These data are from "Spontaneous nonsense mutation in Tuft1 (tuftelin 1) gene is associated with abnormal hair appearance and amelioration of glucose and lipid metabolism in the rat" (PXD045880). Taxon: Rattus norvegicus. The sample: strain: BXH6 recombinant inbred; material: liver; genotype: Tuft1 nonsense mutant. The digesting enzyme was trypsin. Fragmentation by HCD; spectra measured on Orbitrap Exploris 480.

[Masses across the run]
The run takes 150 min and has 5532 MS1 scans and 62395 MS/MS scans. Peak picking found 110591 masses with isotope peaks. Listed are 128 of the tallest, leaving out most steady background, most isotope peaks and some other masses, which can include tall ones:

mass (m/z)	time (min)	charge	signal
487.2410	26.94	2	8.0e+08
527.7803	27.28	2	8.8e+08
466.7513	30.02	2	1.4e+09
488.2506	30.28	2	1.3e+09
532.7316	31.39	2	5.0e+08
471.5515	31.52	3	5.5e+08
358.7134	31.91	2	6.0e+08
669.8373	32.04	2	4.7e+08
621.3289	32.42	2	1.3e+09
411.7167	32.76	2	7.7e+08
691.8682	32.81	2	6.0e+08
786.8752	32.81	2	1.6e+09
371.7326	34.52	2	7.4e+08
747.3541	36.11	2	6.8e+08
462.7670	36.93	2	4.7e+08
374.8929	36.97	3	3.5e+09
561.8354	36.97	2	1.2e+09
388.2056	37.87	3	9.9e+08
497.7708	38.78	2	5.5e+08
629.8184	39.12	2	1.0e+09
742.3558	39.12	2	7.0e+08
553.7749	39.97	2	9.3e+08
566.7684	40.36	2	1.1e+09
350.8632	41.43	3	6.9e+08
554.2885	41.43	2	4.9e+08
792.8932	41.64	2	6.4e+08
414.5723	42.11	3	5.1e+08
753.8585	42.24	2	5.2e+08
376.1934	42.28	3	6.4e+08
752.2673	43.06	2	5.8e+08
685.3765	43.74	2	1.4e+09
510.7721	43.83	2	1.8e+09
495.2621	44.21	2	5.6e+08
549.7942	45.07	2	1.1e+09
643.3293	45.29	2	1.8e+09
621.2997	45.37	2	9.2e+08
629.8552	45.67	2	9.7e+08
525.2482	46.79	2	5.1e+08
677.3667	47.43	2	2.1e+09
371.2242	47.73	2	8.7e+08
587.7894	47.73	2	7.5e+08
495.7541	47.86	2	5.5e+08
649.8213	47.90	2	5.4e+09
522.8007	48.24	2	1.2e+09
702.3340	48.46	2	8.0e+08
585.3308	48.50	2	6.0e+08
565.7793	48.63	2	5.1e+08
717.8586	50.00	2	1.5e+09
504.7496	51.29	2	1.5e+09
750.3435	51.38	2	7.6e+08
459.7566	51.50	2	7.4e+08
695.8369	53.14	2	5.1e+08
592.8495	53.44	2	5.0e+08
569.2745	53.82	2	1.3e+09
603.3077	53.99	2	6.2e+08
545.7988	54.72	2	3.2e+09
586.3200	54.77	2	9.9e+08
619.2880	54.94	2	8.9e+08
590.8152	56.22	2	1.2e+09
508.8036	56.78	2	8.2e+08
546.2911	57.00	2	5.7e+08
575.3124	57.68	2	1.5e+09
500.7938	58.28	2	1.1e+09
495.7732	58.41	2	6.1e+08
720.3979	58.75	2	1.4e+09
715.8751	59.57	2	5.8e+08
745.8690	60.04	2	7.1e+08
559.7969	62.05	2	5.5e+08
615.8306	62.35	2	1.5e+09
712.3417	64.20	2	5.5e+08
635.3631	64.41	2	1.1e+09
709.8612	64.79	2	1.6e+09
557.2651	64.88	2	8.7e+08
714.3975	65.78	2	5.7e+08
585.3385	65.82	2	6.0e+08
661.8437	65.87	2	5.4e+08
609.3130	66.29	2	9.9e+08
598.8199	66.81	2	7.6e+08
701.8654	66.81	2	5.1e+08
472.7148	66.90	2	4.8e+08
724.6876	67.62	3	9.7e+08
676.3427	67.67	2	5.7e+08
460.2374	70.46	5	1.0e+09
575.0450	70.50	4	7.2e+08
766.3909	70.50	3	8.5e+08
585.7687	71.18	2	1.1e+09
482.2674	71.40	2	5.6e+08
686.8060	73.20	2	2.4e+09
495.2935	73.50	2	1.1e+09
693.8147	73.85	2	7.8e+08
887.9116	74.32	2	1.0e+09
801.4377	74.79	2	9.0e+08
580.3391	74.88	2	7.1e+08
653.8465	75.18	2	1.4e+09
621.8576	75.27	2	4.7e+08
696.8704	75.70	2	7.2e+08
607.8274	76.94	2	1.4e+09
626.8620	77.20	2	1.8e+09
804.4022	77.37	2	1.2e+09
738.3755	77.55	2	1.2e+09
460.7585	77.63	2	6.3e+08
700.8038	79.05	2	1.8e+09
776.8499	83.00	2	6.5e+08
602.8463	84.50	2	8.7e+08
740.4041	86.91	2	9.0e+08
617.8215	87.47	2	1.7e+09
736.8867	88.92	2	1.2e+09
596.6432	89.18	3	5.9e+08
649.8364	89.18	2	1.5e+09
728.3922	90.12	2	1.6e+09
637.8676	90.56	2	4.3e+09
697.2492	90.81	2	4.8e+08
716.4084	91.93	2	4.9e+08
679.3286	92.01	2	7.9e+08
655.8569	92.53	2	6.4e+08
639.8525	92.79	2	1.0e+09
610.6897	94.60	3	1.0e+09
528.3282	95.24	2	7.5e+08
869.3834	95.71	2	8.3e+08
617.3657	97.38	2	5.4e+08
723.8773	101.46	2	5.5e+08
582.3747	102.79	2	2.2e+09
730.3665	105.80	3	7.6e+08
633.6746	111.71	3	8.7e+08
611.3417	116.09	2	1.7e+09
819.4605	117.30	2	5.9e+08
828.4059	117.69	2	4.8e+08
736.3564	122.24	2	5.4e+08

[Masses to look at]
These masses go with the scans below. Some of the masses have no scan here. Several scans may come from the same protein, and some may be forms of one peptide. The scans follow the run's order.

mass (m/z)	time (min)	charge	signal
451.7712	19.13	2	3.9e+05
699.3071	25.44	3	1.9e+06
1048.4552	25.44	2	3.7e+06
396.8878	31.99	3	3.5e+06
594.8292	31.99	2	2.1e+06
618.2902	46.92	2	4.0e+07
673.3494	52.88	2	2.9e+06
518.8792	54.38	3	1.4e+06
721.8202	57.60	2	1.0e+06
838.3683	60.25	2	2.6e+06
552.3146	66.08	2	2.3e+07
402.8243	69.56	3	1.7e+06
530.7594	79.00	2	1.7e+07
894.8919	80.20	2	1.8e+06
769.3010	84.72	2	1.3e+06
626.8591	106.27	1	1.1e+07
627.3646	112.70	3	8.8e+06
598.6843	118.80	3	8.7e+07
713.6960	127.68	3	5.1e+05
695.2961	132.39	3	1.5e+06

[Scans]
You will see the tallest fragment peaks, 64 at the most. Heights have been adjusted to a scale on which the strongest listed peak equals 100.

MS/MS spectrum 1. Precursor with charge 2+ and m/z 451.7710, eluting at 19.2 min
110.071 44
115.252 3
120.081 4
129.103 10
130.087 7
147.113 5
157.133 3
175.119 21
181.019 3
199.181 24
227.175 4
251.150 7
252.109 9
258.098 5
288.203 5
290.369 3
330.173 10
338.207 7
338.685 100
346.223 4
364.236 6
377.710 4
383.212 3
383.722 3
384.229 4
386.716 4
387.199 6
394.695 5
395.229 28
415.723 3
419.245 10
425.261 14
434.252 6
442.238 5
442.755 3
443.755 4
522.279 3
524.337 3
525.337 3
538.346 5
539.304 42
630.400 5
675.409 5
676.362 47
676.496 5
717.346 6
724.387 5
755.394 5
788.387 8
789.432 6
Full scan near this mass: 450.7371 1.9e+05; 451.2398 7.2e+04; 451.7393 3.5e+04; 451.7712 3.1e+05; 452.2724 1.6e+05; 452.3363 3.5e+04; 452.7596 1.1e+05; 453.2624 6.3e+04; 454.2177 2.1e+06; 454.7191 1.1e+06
Peak labels:
mz,ion
175.119,y1 +R
288.203,y2 +L
425.261,y3 +H
539.304,y4 +N
676.362,y5 +H
338.685,y5++
395.229,y6++ +L
227.175,b2 +LL
364.236,b3 +H
522.279,y4-NH3
330.173,y5-NH3++
386.716,y6-NH3++
346.223,b3-H2O
199.181,a2
251.150,internal LH
252.109,internal HN
110.071,imm. H
Sequences that fit:
1. LLHNHLR (confidence 99%)

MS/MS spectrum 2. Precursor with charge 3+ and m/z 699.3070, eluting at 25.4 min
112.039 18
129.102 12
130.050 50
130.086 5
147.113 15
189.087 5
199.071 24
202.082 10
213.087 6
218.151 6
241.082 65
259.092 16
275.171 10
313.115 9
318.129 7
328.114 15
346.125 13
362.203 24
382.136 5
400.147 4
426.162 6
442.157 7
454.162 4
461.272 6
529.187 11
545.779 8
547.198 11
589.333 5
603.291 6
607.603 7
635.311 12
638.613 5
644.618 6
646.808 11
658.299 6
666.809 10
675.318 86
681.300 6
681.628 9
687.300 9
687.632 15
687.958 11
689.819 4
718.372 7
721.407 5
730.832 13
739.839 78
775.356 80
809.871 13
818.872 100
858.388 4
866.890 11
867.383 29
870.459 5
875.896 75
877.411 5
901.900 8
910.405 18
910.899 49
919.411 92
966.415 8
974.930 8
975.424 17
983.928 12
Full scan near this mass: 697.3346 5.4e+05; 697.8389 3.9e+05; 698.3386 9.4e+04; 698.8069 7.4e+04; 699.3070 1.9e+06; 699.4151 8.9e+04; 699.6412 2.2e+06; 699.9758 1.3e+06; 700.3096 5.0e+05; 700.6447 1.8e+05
Peak labels:
mz,ion
147.113,y1 +K
218.151,y2 +A
275.171,y3 +G
362.203,y4 +S
461.272,y5 +V
589.333,y6 +Q
718.372,y7 +E
545.779,y10++ +RSE
603.291,y11++ +D
646.808,y12++ +S
675.318,y13++ +G
739.839,y14++ +E
775.356,y15++ +A
818.872,y16++ +S
875.896,y17++ +N
919.411,y18++ +S
983.928,y19++ +E
130.050,b1 +(ac)-S
259.092,b2 +E
346.125,b3 +S
547.198,b5 +NS
129.102,y1-H2O
130.086,y1-NH3
666.809,y13-NH3++
730.832,y14-H2O++
809.871,y16-H2O++
866.890,y17-H2O++
867.383,y17-NH3++
910.405,y18-H2O++
910.899,y18-NH3++
974.930,y19-H2O++
975.424,y19-NH3++
241.082,b2-H2O
328.114,b3-H2O
442.157,b4-H2O
529.187,b5-H2O
318.129,a3
202.082,internal SN
Sequences that fit:
1. (ac)-SESNSAEGSDRSEEQVSGAK (confidence 99%)

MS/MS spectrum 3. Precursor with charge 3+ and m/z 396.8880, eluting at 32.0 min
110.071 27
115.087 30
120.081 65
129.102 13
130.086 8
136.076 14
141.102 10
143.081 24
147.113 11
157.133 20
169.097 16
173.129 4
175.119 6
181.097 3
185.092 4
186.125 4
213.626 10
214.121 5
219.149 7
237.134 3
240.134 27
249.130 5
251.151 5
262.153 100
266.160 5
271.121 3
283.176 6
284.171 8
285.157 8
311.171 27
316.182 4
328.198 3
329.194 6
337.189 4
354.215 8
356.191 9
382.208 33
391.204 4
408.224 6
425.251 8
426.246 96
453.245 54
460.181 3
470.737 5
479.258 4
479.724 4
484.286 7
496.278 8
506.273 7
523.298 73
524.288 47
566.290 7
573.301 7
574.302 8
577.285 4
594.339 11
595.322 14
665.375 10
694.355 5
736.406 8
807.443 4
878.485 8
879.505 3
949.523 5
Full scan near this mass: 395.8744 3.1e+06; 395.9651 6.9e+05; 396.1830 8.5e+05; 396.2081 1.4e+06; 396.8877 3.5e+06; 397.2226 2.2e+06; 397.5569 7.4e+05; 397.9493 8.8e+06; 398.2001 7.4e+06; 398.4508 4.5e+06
Peak labels:
mz,ion
175.119,y1 +R
329.194,y3 +GP
426.246,y4 +P
213.626,y4++
523.298,y5 +P
262.153,y5++
594.339,y6 +A
665.375,y7 +A
736.406,y8 +A
807.443,y9 +A
878.485,y10 +A
949.523,y11 +A
143.081,b2 +AA
240.134,b3 +P
311.171,b4 +A
382.208,b5 +A
453.245,b6 +A
524.288,b7 +A
595.322,b8 +A
506.273,b7-H2O
115.087,a2
283.176,a4
354.215,a5
425.251,a6
141.102,internal AP-CO
169.097,internal AP
214.121,internal AAA
285.157,internal AAAA
337.189,internal AAPP
Sequences that fit:
1. AAPAAAAAAPPGPR (confidence 99%)

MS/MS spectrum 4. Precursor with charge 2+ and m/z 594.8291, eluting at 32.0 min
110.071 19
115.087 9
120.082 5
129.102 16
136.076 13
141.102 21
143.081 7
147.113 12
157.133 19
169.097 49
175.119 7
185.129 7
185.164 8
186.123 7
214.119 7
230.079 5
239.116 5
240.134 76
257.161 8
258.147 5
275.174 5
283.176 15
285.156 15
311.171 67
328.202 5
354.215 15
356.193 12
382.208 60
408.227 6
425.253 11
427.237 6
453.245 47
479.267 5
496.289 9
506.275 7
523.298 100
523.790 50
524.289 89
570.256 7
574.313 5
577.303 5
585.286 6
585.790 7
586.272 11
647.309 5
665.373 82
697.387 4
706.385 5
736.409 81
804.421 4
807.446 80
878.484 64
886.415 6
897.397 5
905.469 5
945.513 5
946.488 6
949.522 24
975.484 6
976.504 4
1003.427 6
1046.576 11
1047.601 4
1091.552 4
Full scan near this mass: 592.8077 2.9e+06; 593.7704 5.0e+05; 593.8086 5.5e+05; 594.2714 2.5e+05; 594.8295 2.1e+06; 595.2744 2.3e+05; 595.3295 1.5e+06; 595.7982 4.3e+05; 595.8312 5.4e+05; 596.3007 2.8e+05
The same neutral mass as scan 3, at another charge and at about the same time. Recurring here: scan 3's b6, y1, y5, y7, y8, y9, y10 and y11.
Peak labels:
mz,ion
175.119,y1 +R
523.298,y5
665.373,y7 +AA
736.409,y8 +A
807.446,y9 +A
878.484,y10 +A
949.522,y11 +A
1046.576,y12 +P
523.790,y12++
143.081,b2 +AA
240.134,b3 +P
311.171,b4 +A
382.208,b5 +A
453.245,b6 +A
506.275,b7-H2O
115.087,a2
283.176,a4
354.215,a5
425.253,a6
141.102,internal AP-CO
169.097,internal AP
214.119,internal AAA
285.156,internal AAAA
Sequences that fit:
1. AAPAAAAAAPPGPR (confidence 99%)

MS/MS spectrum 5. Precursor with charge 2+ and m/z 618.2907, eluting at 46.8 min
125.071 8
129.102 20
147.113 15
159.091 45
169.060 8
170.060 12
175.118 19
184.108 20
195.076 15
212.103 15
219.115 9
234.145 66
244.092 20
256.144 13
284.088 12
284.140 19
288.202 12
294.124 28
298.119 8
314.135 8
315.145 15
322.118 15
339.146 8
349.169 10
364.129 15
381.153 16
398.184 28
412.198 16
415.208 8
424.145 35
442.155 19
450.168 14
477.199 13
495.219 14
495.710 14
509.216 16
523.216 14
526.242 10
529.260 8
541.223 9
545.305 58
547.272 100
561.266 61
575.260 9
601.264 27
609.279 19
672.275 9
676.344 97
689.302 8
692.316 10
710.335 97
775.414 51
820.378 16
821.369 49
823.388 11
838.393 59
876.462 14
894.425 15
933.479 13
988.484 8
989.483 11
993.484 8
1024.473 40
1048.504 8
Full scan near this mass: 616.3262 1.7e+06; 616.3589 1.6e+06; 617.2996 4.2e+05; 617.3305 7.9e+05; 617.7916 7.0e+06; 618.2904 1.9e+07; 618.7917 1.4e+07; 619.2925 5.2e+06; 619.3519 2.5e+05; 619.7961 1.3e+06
Peak labels:
mz,ion
147.113,y1 +K
234.145,y2 +S
349.169,y3 +D
547.272,y5 +PT
710.335,y6 +Y
838.393,y7 +Q
1024.473,y8 +W
561.266,y9++ +P
212.103,b2 +NP
398.184,b3 +W
526.242,b4 +Q
689.302,b5 +Y
129.102,y1-H2O
529.260,y5-H2O
820.378,y7-H2O
821.369,y7-NH3
195.076,b2-NH3
381.153,b3-NH3
509.216,b4-NH3
672.275,b5-NH3
184.108,a2
609.279,precursor-H2O++
256.144,internal PW-CO
284.140,internal PW
314.135,internal PTD
315.145,internal WQ
412.198,internal PWQ
477.199,internal YPTD
575.260,internal PWQY
159.091,imm. W
Sequences that fit:
1. NPWQYPTDSK (confidence 99%)

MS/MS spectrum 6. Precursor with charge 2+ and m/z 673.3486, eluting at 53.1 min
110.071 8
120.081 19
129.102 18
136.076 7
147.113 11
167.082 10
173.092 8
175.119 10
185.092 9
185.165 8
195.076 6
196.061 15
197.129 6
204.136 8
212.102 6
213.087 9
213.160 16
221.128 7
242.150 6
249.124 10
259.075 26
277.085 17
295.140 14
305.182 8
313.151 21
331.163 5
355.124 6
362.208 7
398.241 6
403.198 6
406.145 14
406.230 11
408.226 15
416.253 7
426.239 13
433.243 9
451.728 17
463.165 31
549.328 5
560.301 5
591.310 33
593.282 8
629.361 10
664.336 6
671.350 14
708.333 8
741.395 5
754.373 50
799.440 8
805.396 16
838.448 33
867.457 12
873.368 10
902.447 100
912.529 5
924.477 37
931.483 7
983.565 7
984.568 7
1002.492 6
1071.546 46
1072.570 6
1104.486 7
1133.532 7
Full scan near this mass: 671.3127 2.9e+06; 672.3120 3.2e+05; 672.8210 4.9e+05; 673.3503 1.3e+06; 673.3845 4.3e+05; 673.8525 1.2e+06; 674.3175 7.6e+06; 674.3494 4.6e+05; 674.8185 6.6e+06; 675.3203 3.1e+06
Peak labels:
mz,ion
147.113,y1 +K
805.396,y7
403.198,y7++
902.447,y8 +P
451.728,y8++
331.163,b4
129.102,y1-H2O
593.282,y5-H2O
741.395,y7-CH4SO
838.448,y8-CH4SO
212.102,b3-H2O
313.151,b4-H2O
426.239,b5-H2O
664.336,precursor-H2O++
Sequences that fit:
1. GATTLPPPSVM(ox)MK (confidence 45%)
2. GATTLPPPSVMM(ox)K (confidence 45%)
Likely interfering peptide: EM(ox)FGLYGQTTGK, 2+, precursor 674.32. Ions: y2 204.136, b2 277.085, y3 305.182, y4 406.230, y6 591.310, y7 754.373, y8 867.457, y9 924.477, y10 1071.546

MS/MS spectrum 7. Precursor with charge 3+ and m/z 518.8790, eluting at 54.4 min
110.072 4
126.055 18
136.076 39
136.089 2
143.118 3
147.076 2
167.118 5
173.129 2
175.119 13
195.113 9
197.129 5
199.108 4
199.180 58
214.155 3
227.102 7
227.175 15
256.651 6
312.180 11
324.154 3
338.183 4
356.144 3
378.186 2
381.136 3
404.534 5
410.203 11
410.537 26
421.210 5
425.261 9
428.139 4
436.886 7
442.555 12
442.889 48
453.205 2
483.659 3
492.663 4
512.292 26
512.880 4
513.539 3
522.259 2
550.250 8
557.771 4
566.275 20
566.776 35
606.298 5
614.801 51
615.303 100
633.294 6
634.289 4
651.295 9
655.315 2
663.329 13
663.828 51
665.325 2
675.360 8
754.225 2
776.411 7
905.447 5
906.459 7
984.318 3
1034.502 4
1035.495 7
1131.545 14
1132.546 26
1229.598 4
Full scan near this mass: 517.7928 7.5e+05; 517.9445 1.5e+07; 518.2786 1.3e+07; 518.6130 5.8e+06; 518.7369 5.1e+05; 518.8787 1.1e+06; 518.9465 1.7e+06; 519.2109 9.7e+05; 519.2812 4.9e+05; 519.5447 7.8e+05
Peak labels:
mz,ion
175.119,y1 +R
381.136,y3 +GC(mmts)
754.225,y6 +SC(mmts)H
428.139,y7++ +T
984.318,y8 +E
492.663,y8++
483.659,y8-H2O++
214.155,a2
512.880,precursor-H2O+++
110.072,imm. H
Sequences that fit:
1. QIESIETSC(mmts)HGC(mmts)R (confidence 90%)

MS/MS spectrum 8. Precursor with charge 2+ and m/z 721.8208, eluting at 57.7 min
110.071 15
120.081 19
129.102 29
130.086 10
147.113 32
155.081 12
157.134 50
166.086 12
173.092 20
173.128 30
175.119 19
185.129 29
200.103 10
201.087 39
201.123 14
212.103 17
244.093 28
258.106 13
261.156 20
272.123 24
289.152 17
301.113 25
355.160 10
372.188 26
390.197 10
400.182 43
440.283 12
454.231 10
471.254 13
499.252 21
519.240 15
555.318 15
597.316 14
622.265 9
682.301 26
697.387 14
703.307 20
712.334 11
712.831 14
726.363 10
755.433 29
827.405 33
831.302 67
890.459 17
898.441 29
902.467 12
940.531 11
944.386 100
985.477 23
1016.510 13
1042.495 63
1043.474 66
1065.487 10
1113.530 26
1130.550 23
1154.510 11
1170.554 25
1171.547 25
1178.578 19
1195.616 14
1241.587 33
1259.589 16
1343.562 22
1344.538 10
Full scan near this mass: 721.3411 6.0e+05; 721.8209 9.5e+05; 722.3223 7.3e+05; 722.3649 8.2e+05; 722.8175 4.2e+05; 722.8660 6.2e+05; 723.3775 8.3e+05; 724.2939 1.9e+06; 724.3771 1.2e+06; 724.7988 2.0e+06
Peak labels:
mz,ion
147.113,y1 +K
261.156,y2 +N
390.197,y3 +E
519.240,y4 +E
682.301,y5 +Y
831.302,y6 +C(mmts)
944.386,y7 +I
1343.562,y11
272.123,b3 +VGD
400.182,b4 +Q
499.252,b5 +V
130.086,y1-NH3
372.188,y3-H2O
129.102,a2
471.254,a5
301.113,internal GDQ
Sequences that fit:
1. VGDQVIC(mmts)YEENK (confidence 99%)

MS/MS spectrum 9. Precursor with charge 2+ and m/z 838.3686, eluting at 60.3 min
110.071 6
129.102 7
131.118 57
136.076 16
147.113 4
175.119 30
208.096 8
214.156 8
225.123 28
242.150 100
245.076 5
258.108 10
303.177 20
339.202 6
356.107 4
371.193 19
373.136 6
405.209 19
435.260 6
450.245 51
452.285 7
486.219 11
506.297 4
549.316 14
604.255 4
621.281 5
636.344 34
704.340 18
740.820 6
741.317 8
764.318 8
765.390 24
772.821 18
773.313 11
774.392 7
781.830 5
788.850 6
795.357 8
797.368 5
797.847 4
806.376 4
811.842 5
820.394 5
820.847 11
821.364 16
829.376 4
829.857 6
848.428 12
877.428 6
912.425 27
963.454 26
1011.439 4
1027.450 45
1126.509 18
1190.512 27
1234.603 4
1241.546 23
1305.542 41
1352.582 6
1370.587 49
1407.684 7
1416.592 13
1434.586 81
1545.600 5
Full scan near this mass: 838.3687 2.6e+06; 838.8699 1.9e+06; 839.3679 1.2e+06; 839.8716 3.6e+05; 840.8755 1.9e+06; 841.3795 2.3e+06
Peak labels:
mz,ion
175.119,y1 +R
303.177,y2 +Q
450.245,y3 +F
549.316,y4 +V
636.344,y5 +S
765.390,y6 +E
912.425,y7 +M(ox)
1027.450,y8 +D
1190.512,y9 +Y
1305.542,y10 +D
1434.586,y11 +E
781.830,y12++ +Q
242.150,b2 +LQ
371.193,b3 +E
486.219,b4 +D
764.318,b6 +YD
848.428,y7-CH4SO
963.454,y8-CH4SO
1126.509,y9-CH4SO
1241.546,y10-CH4SO
1370.587,y11-CH4SO
1545.600,y12-NH3
772.821,y12-H2O++
773.313,y12-NH3++
225.123,b2-NH3
214.156,a2
829.857,precursor-NH3++
245.076,internal ED
258.108,internal QE
373.136,internal QED
136.076,imm. Y
Sequences that fit:
1. LQEDYDM(ox)ESVFQR (confidence 99%)

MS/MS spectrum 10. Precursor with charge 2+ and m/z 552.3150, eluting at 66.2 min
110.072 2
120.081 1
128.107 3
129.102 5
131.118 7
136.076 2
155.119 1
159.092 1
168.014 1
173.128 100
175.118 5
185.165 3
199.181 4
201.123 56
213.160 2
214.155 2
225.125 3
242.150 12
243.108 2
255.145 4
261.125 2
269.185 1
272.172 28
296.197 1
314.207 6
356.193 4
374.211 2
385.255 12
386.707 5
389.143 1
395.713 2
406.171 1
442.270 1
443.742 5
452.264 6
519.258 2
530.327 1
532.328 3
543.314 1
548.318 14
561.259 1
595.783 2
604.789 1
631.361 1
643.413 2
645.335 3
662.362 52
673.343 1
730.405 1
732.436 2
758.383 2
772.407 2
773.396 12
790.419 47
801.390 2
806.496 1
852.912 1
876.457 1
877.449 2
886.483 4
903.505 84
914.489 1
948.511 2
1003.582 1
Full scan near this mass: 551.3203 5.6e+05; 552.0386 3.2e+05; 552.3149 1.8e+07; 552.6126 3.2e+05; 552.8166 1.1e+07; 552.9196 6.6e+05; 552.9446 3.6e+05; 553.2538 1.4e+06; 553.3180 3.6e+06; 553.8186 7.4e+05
Peak labels:
mz,ion
175.118,y1 +R
272.172,y2 +P
385.255,y3 +L
548.318,y4 +Y
662.362,y5 +N
790.419,y6 +Q
395.713,y6++
903.505,y7 +L
201.123,b2 +TV
314.207,b3 +L
442.270,b4 +Q
255.145,y2-NH3
645.335,y5-NH3
773.396,y6-NH3
886.483,y7-NH3
443.742,y7-NH3++
296.197,b3-H2O
173.128,a2
543.314,precursor-H2O++
185.165,internal VL-CO
213.160,internal VL
214.155,internal LQ-CO
242.150,internal LQ
243.108,internal QN
356.193,internal LQN
406.171,internal QNY
519.258,internal LQNY
136.076,imm. Y
Sequences that fit:
1. TVLQNYLPR (confidence 99%)

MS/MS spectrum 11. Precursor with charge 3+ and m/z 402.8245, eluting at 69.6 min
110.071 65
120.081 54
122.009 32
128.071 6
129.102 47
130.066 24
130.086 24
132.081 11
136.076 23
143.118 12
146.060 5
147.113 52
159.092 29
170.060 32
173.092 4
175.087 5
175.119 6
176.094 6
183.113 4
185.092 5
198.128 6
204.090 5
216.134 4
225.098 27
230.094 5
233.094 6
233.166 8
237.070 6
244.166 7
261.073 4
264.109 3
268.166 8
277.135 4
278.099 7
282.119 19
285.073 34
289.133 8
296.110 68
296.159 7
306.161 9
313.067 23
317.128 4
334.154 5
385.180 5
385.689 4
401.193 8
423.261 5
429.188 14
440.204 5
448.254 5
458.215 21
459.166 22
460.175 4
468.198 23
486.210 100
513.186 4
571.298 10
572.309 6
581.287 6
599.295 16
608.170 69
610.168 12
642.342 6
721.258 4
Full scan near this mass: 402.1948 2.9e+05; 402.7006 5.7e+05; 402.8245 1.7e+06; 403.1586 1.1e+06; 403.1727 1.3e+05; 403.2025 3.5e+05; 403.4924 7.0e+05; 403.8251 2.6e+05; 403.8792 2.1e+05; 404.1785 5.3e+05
Peak labels:
mz,ion
147.113,y1 +K
296.110,y2 +C(mmts)
608.170,y4 +C(mmts)Y
721.258,y5 +L
225.098,b2 +HS
282.119,b3 +G
429.188,b4 +F
486.210,b5 +G
599.295,b6 +L
129.102,y1-H2O
130.086,y1-NH3
278.099,y2-H2O
264.109,b3-H2O
468.198,b5-H2O
581.287,b6-H2O
401.193,a4
458.215,a5
571.298,a6
285.073,internal C(mmts)Y-CO
313.067,internal C(mmts)Y
110.071,imm. H
120.081,imm. F
136.076,imm. Y
Sequences that fit:
1. HSGFGLC(mmts)YC(mmts)K (confidence 99%)

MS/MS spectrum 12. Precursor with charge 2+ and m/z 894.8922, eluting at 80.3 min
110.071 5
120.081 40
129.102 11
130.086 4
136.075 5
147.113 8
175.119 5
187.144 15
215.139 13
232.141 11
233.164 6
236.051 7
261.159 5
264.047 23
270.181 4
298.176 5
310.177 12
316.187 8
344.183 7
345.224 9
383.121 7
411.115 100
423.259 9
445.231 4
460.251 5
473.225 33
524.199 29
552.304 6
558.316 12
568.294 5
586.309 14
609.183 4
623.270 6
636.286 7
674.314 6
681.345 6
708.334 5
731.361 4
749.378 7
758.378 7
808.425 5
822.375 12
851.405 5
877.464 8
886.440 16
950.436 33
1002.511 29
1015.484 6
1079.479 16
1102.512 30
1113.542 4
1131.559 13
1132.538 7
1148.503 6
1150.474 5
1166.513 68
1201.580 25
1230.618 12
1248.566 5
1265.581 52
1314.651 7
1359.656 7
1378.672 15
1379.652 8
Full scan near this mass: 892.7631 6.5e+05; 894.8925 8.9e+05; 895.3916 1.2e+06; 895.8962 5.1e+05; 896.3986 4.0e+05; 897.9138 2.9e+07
Peak labels:
mz,ion
175.119,y1 +R
232.141,y2 +G
345.224,y3 +I
460.251,y4 +D
708.334,y6 +TM(ox)
822.375,y7 +N
950.436,y9 +GA
1079.479,y10 +E
1166.513,y11 +S
1265.581,y12 +V
1378.672,y13 +I
264.047,b2 +NC(mmts)
411.115,b3 +F
524.199,b4 +I
623.270,b5 +V
758.378,y7-CH4SO
886.440,y9-CH4SO
1015.484,y10-CH4SO
1102.512,y11-CH4SO
1148.503,y11-H2O
1201.580,y12-CH4SO
236.051,a2
383.121,a3
233.164,internal FI-CO
261.159,internal FI
120.081,imm. F
Sequences that fit:
1. NC(mmts)FIVSEGANTM(ox)DIGR (confidence 99%)

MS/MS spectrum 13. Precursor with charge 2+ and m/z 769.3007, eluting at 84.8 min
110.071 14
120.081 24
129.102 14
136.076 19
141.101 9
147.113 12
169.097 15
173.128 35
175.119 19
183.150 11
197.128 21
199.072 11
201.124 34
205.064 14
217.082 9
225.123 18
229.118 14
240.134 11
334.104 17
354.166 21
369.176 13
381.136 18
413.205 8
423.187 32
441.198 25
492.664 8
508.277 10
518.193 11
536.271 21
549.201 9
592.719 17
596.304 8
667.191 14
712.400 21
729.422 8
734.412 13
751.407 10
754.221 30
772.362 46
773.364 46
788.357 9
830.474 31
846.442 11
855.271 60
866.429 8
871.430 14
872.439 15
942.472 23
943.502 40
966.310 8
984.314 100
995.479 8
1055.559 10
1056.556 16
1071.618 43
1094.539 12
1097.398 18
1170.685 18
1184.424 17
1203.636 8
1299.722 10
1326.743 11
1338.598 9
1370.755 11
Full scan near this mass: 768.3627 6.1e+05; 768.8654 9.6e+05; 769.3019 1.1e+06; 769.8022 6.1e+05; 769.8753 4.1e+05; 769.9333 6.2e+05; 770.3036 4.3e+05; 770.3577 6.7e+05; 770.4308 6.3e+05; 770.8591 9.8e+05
Against scan 7, the neutral mass is about 17.03 Da lighter. The peaks in common include that scan's y1, y3, y6, y8 and y8++.
Peak labels:
mz,ion
175.119,y1 +R
381.136,y3 +GC(mmts)
518.193,y4 +H
667.191,y5 +C(mmts)
754.221,y6 +S
855.271,y7 +T
984.314,y8 +E
492.664,y8++
1097.398,y9 +I
549.201,y9++
1184.424,y10 +S
592.719,y10++
225.123,b2 +(pyro)-QI
354.166,b3 +E
441.198,b4 +S
966.310,y8-H2O
423.187,b4-H2O
536.271,b5-H2O
197.128,a2
413.205,a4
110.071,imm. H
Sequences that fit:
1. (pyro)-QIESIETSC(mmts)HGC(mmts)R (confidence 99%)

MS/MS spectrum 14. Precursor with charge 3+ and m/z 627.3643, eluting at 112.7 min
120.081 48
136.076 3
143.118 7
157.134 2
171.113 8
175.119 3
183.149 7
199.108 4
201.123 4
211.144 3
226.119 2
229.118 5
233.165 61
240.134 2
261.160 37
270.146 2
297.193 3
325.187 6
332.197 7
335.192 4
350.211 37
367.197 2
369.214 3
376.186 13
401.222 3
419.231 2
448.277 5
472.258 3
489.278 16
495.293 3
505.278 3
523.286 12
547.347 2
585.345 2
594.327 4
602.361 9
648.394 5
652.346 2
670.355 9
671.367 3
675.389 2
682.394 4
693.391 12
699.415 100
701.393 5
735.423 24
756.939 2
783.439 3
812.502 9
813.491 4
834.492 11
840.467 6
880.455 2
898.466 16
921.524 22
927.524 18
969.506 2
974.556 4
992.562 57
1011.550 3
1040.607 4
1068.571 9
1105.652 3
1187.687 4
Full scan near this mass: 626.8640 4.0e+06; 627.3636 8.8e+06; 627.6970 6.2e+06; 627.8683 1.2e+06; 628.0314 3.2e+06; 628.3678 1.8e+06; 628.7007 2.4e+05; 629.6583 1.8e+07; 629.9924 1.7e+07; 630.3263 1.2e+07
Peak labels:
mz,ion
175.119,y1 +R
489.278,y4 +SNI
602.361,y5 +I
699.415,y6 +P
350.211,y6++
812.502,y7 +I
927.524,y8 +D
1040.607,y9 +I
1187.687,y10 +F
171.113,b2 +VA
369.214,b4 +PT
594.327,b7 +PAG
693.391,b8 +V
840.467,b9 +F
1068.571,b11 +ID
472.258,y4-NH3
682.394,y6-NH3
675.389,b8-H2O
143.118,a2
183.149,internal IP-CO
199.108,internal PT
201.123,internal IS
211.144,internal IP
226.119,internal PAG
229.118,internal ID
270.146,internal APT
325.187,internal PAGV
367.197,internal APTP
376.186,internal FID
523.286,internal PTPAGV
120.081,imm. F
Sequences that fit:
1. VAPTPAGVFIDIPISNIR (confidence 98%)
Likely interfering peptide: FLASVSTVLTSK, 2+, precursor 626.86. Ions: b2 261.160, b3 332.197, y3 335.192, b4 419.231, y4 448.277, y5 547.347, y6 648.394, y7 735.423, y8 834.492, y9 921.524, y10 992.562, y11 1105.652

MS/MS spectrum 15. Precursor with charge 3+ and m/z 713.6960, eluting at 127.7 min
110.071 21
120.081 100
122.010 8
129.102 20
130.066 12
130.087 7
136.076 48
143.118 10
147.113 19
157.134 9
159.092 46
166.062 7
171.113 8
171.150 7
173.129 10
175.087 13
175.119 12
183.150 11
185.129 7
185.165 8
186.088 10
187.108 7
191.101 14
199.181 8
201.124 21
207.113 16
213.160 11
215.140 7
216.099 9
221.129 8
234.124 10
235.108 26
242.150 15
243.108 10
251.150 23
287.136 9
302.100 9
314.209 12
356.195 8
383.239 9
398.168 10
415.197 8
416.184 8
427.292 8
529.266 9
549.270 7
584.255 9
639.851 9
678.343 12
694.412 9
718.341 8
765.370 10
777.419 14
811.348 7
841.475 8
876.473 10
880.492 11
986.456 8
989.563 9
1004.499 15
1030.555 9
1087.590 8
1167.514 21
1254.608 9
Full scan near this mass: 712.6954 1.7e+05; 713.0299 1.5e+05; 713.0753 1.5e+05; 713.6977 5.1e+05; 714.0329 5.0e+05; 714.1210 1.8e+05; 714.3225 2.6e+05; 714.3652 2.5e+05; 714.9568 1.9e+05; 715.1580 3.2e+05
Peak labels:
mz,ion
191.101,y2 +TA
235.108,b2 +YA
549.270,b6
811.348,b8 +C(mmts)I
1167.514,b13
287.136,y3-H2O
415.197,y4-H2O
416.184,y4-NH3
529.266,y5-NH3
841.475,y8-H2O
207.113,a2
216.099,internal GSA
243.108,internal GGQ
314.209,internal ISL
356.195,internal IQN
427.292,internal ISLI
136.076,imm. Y
Sequences that fit:
1. YAVGSAC(mmts)IGGGQGISLIIQNTA (confidence 60%)

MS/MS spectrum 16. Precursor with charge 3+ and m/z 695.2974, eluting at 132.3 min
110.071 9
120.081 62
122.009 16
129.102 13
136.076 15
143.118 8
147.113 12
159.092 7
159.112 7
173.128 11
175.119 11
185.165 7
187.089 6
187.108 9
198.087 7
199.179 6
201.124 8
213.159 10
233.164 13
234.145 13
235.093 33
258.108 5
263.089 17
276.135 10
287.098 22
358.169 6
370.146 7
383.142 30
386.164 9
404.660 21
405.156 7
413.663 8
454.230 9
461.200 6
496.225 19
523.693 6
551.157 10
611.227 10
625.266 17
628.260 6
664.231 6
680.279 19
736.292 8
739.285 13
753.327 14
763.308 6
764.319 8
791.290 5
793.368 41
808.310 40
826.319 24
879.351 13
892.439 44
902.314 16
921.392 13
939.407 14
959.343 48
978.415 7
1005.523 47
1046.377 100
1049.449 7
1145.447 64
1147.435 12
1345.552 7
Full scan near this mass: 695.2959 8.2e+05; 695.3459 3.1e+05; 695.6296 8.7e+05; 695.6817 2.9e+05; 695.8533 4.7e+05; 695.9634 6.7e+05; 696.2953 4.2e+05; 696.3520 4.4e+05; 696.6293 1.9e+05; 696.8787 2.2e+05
Peak labels:
mz,ion
147.113,y1 +K
234.145,y2 +S
383.142,y3 +C(mmts)
496.225,y4 +I
625.266,y5 +E
753.327,y6 +Q
902.314,y7 +C(mmts)
959.343,y8 +G
1046.377,y9 +S
523.693,y9++
1145.447,y10 +V
1345.552,y12 +SI
263.089,b2 +LC(mmts)
611.227,b6
739.285,b7 +Q
826.319,b8 +S
939.407,b9 +I
129.102,y1-H2O
736.292,y6-NH3
808.310,b8-H2O
921.392,b9-H2O
235.093,a2
159.112,internal VS-CO
173.128,internal SI-CO
185.165,internal IV-CO
187.108,internal VS
201.124,internal SI
213.159,internal IV
258.108,internal QE
276.135,internal FQ
120.081,imm. F
Sequences that fit:
1. LC(mmts)GSGFQSIVSGC(mmts)QEIC(mmts)SK (confidence 90%)
Likely interfering peptide: GNDVLVIEC(mmts)NLR, 2+, precursor 695.85. Ions: y1 175.119, b3 287.098, b4 386.164, y6 793.368, y7 892.439, y8 1005.523

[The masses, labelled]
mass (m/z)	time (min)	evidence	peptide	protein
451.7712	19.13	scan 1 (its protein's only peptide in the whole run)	LLHNHLR	Clasp2 (rests on one peptide)
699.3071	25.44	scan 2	(ac)-SESNSAEGSDRSEEQVSGAK	Hacl1
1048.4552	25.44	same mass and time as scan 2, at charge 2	(ac)-SESNSAEGSDRSEEQVSGAK	Hacl1
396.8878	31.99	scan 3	AAPAAAAAAPPGPR	Dlat
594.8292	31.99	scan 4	AAPAAAAAAPPGPR	Dlat
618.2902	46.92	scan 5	NPWQYPTDSK	Hacl1
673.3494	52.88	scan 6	GATTLPPPSVM(ox)MK (site uncertain)	Fmo1
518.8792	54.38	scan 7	QIESIETSC(mmts)HGC(mmts)R	Rnf114
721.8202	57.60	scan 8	VGDQVIC(mmts)YEENK	Mtif2
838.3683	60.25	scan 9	LQEDYDM(ox)ESVFQR	Serpinb9
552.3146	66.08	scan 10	TVLQNYLPR	Hacl1
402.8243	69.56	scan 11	HSGFGLC(mmts)YC(mmts)K	Fmo1
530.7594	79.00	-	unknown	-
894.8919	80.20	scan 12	NC(mmts)FIVSEGANTM(ox)DIGR	Hacl1
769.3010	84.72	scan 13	(pyro)-QIESIETSC(mmts)HGC(mmts)R	Rnf114
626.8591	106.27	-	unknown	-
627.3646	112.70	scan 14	VAPTPAGVFIDIPISNIR	Dlat
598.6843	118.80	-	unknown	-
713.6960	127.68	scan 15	YAVGSAC(mmts)IGGGQGISLIIQNTA (uncertain)	Acaa2, if the peptide is right
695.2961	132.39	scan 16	LC(mmts)GSGFQSIVSGC(mmts)QEIC(mmts)SK	Acaa2

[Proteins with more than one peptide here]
- Scans 2, 5, 10 and 12: 4 peptides of 2-hydroxyacyl-CoA lyase 1 (Hacl1, Q8CHM7). These scans cover residues 2-21, 342-351 and 394-418 of its 581 residues.
- Scans 3, 4 and 14: 2 peptides of Dihydrolipoyllysine-residue acetyltransferase component of pyruvate dehydrogenase complex, mitochondrial (Dlat, P08461). These scans cover residues 383-414 of its 632 residues.
- Scans 6 and 11: 2 peptides of Flavin-containing monooxygenase 1 (Fmo1, P36365). These scans cover residues 395-407 and 417-426 of its 532 residues.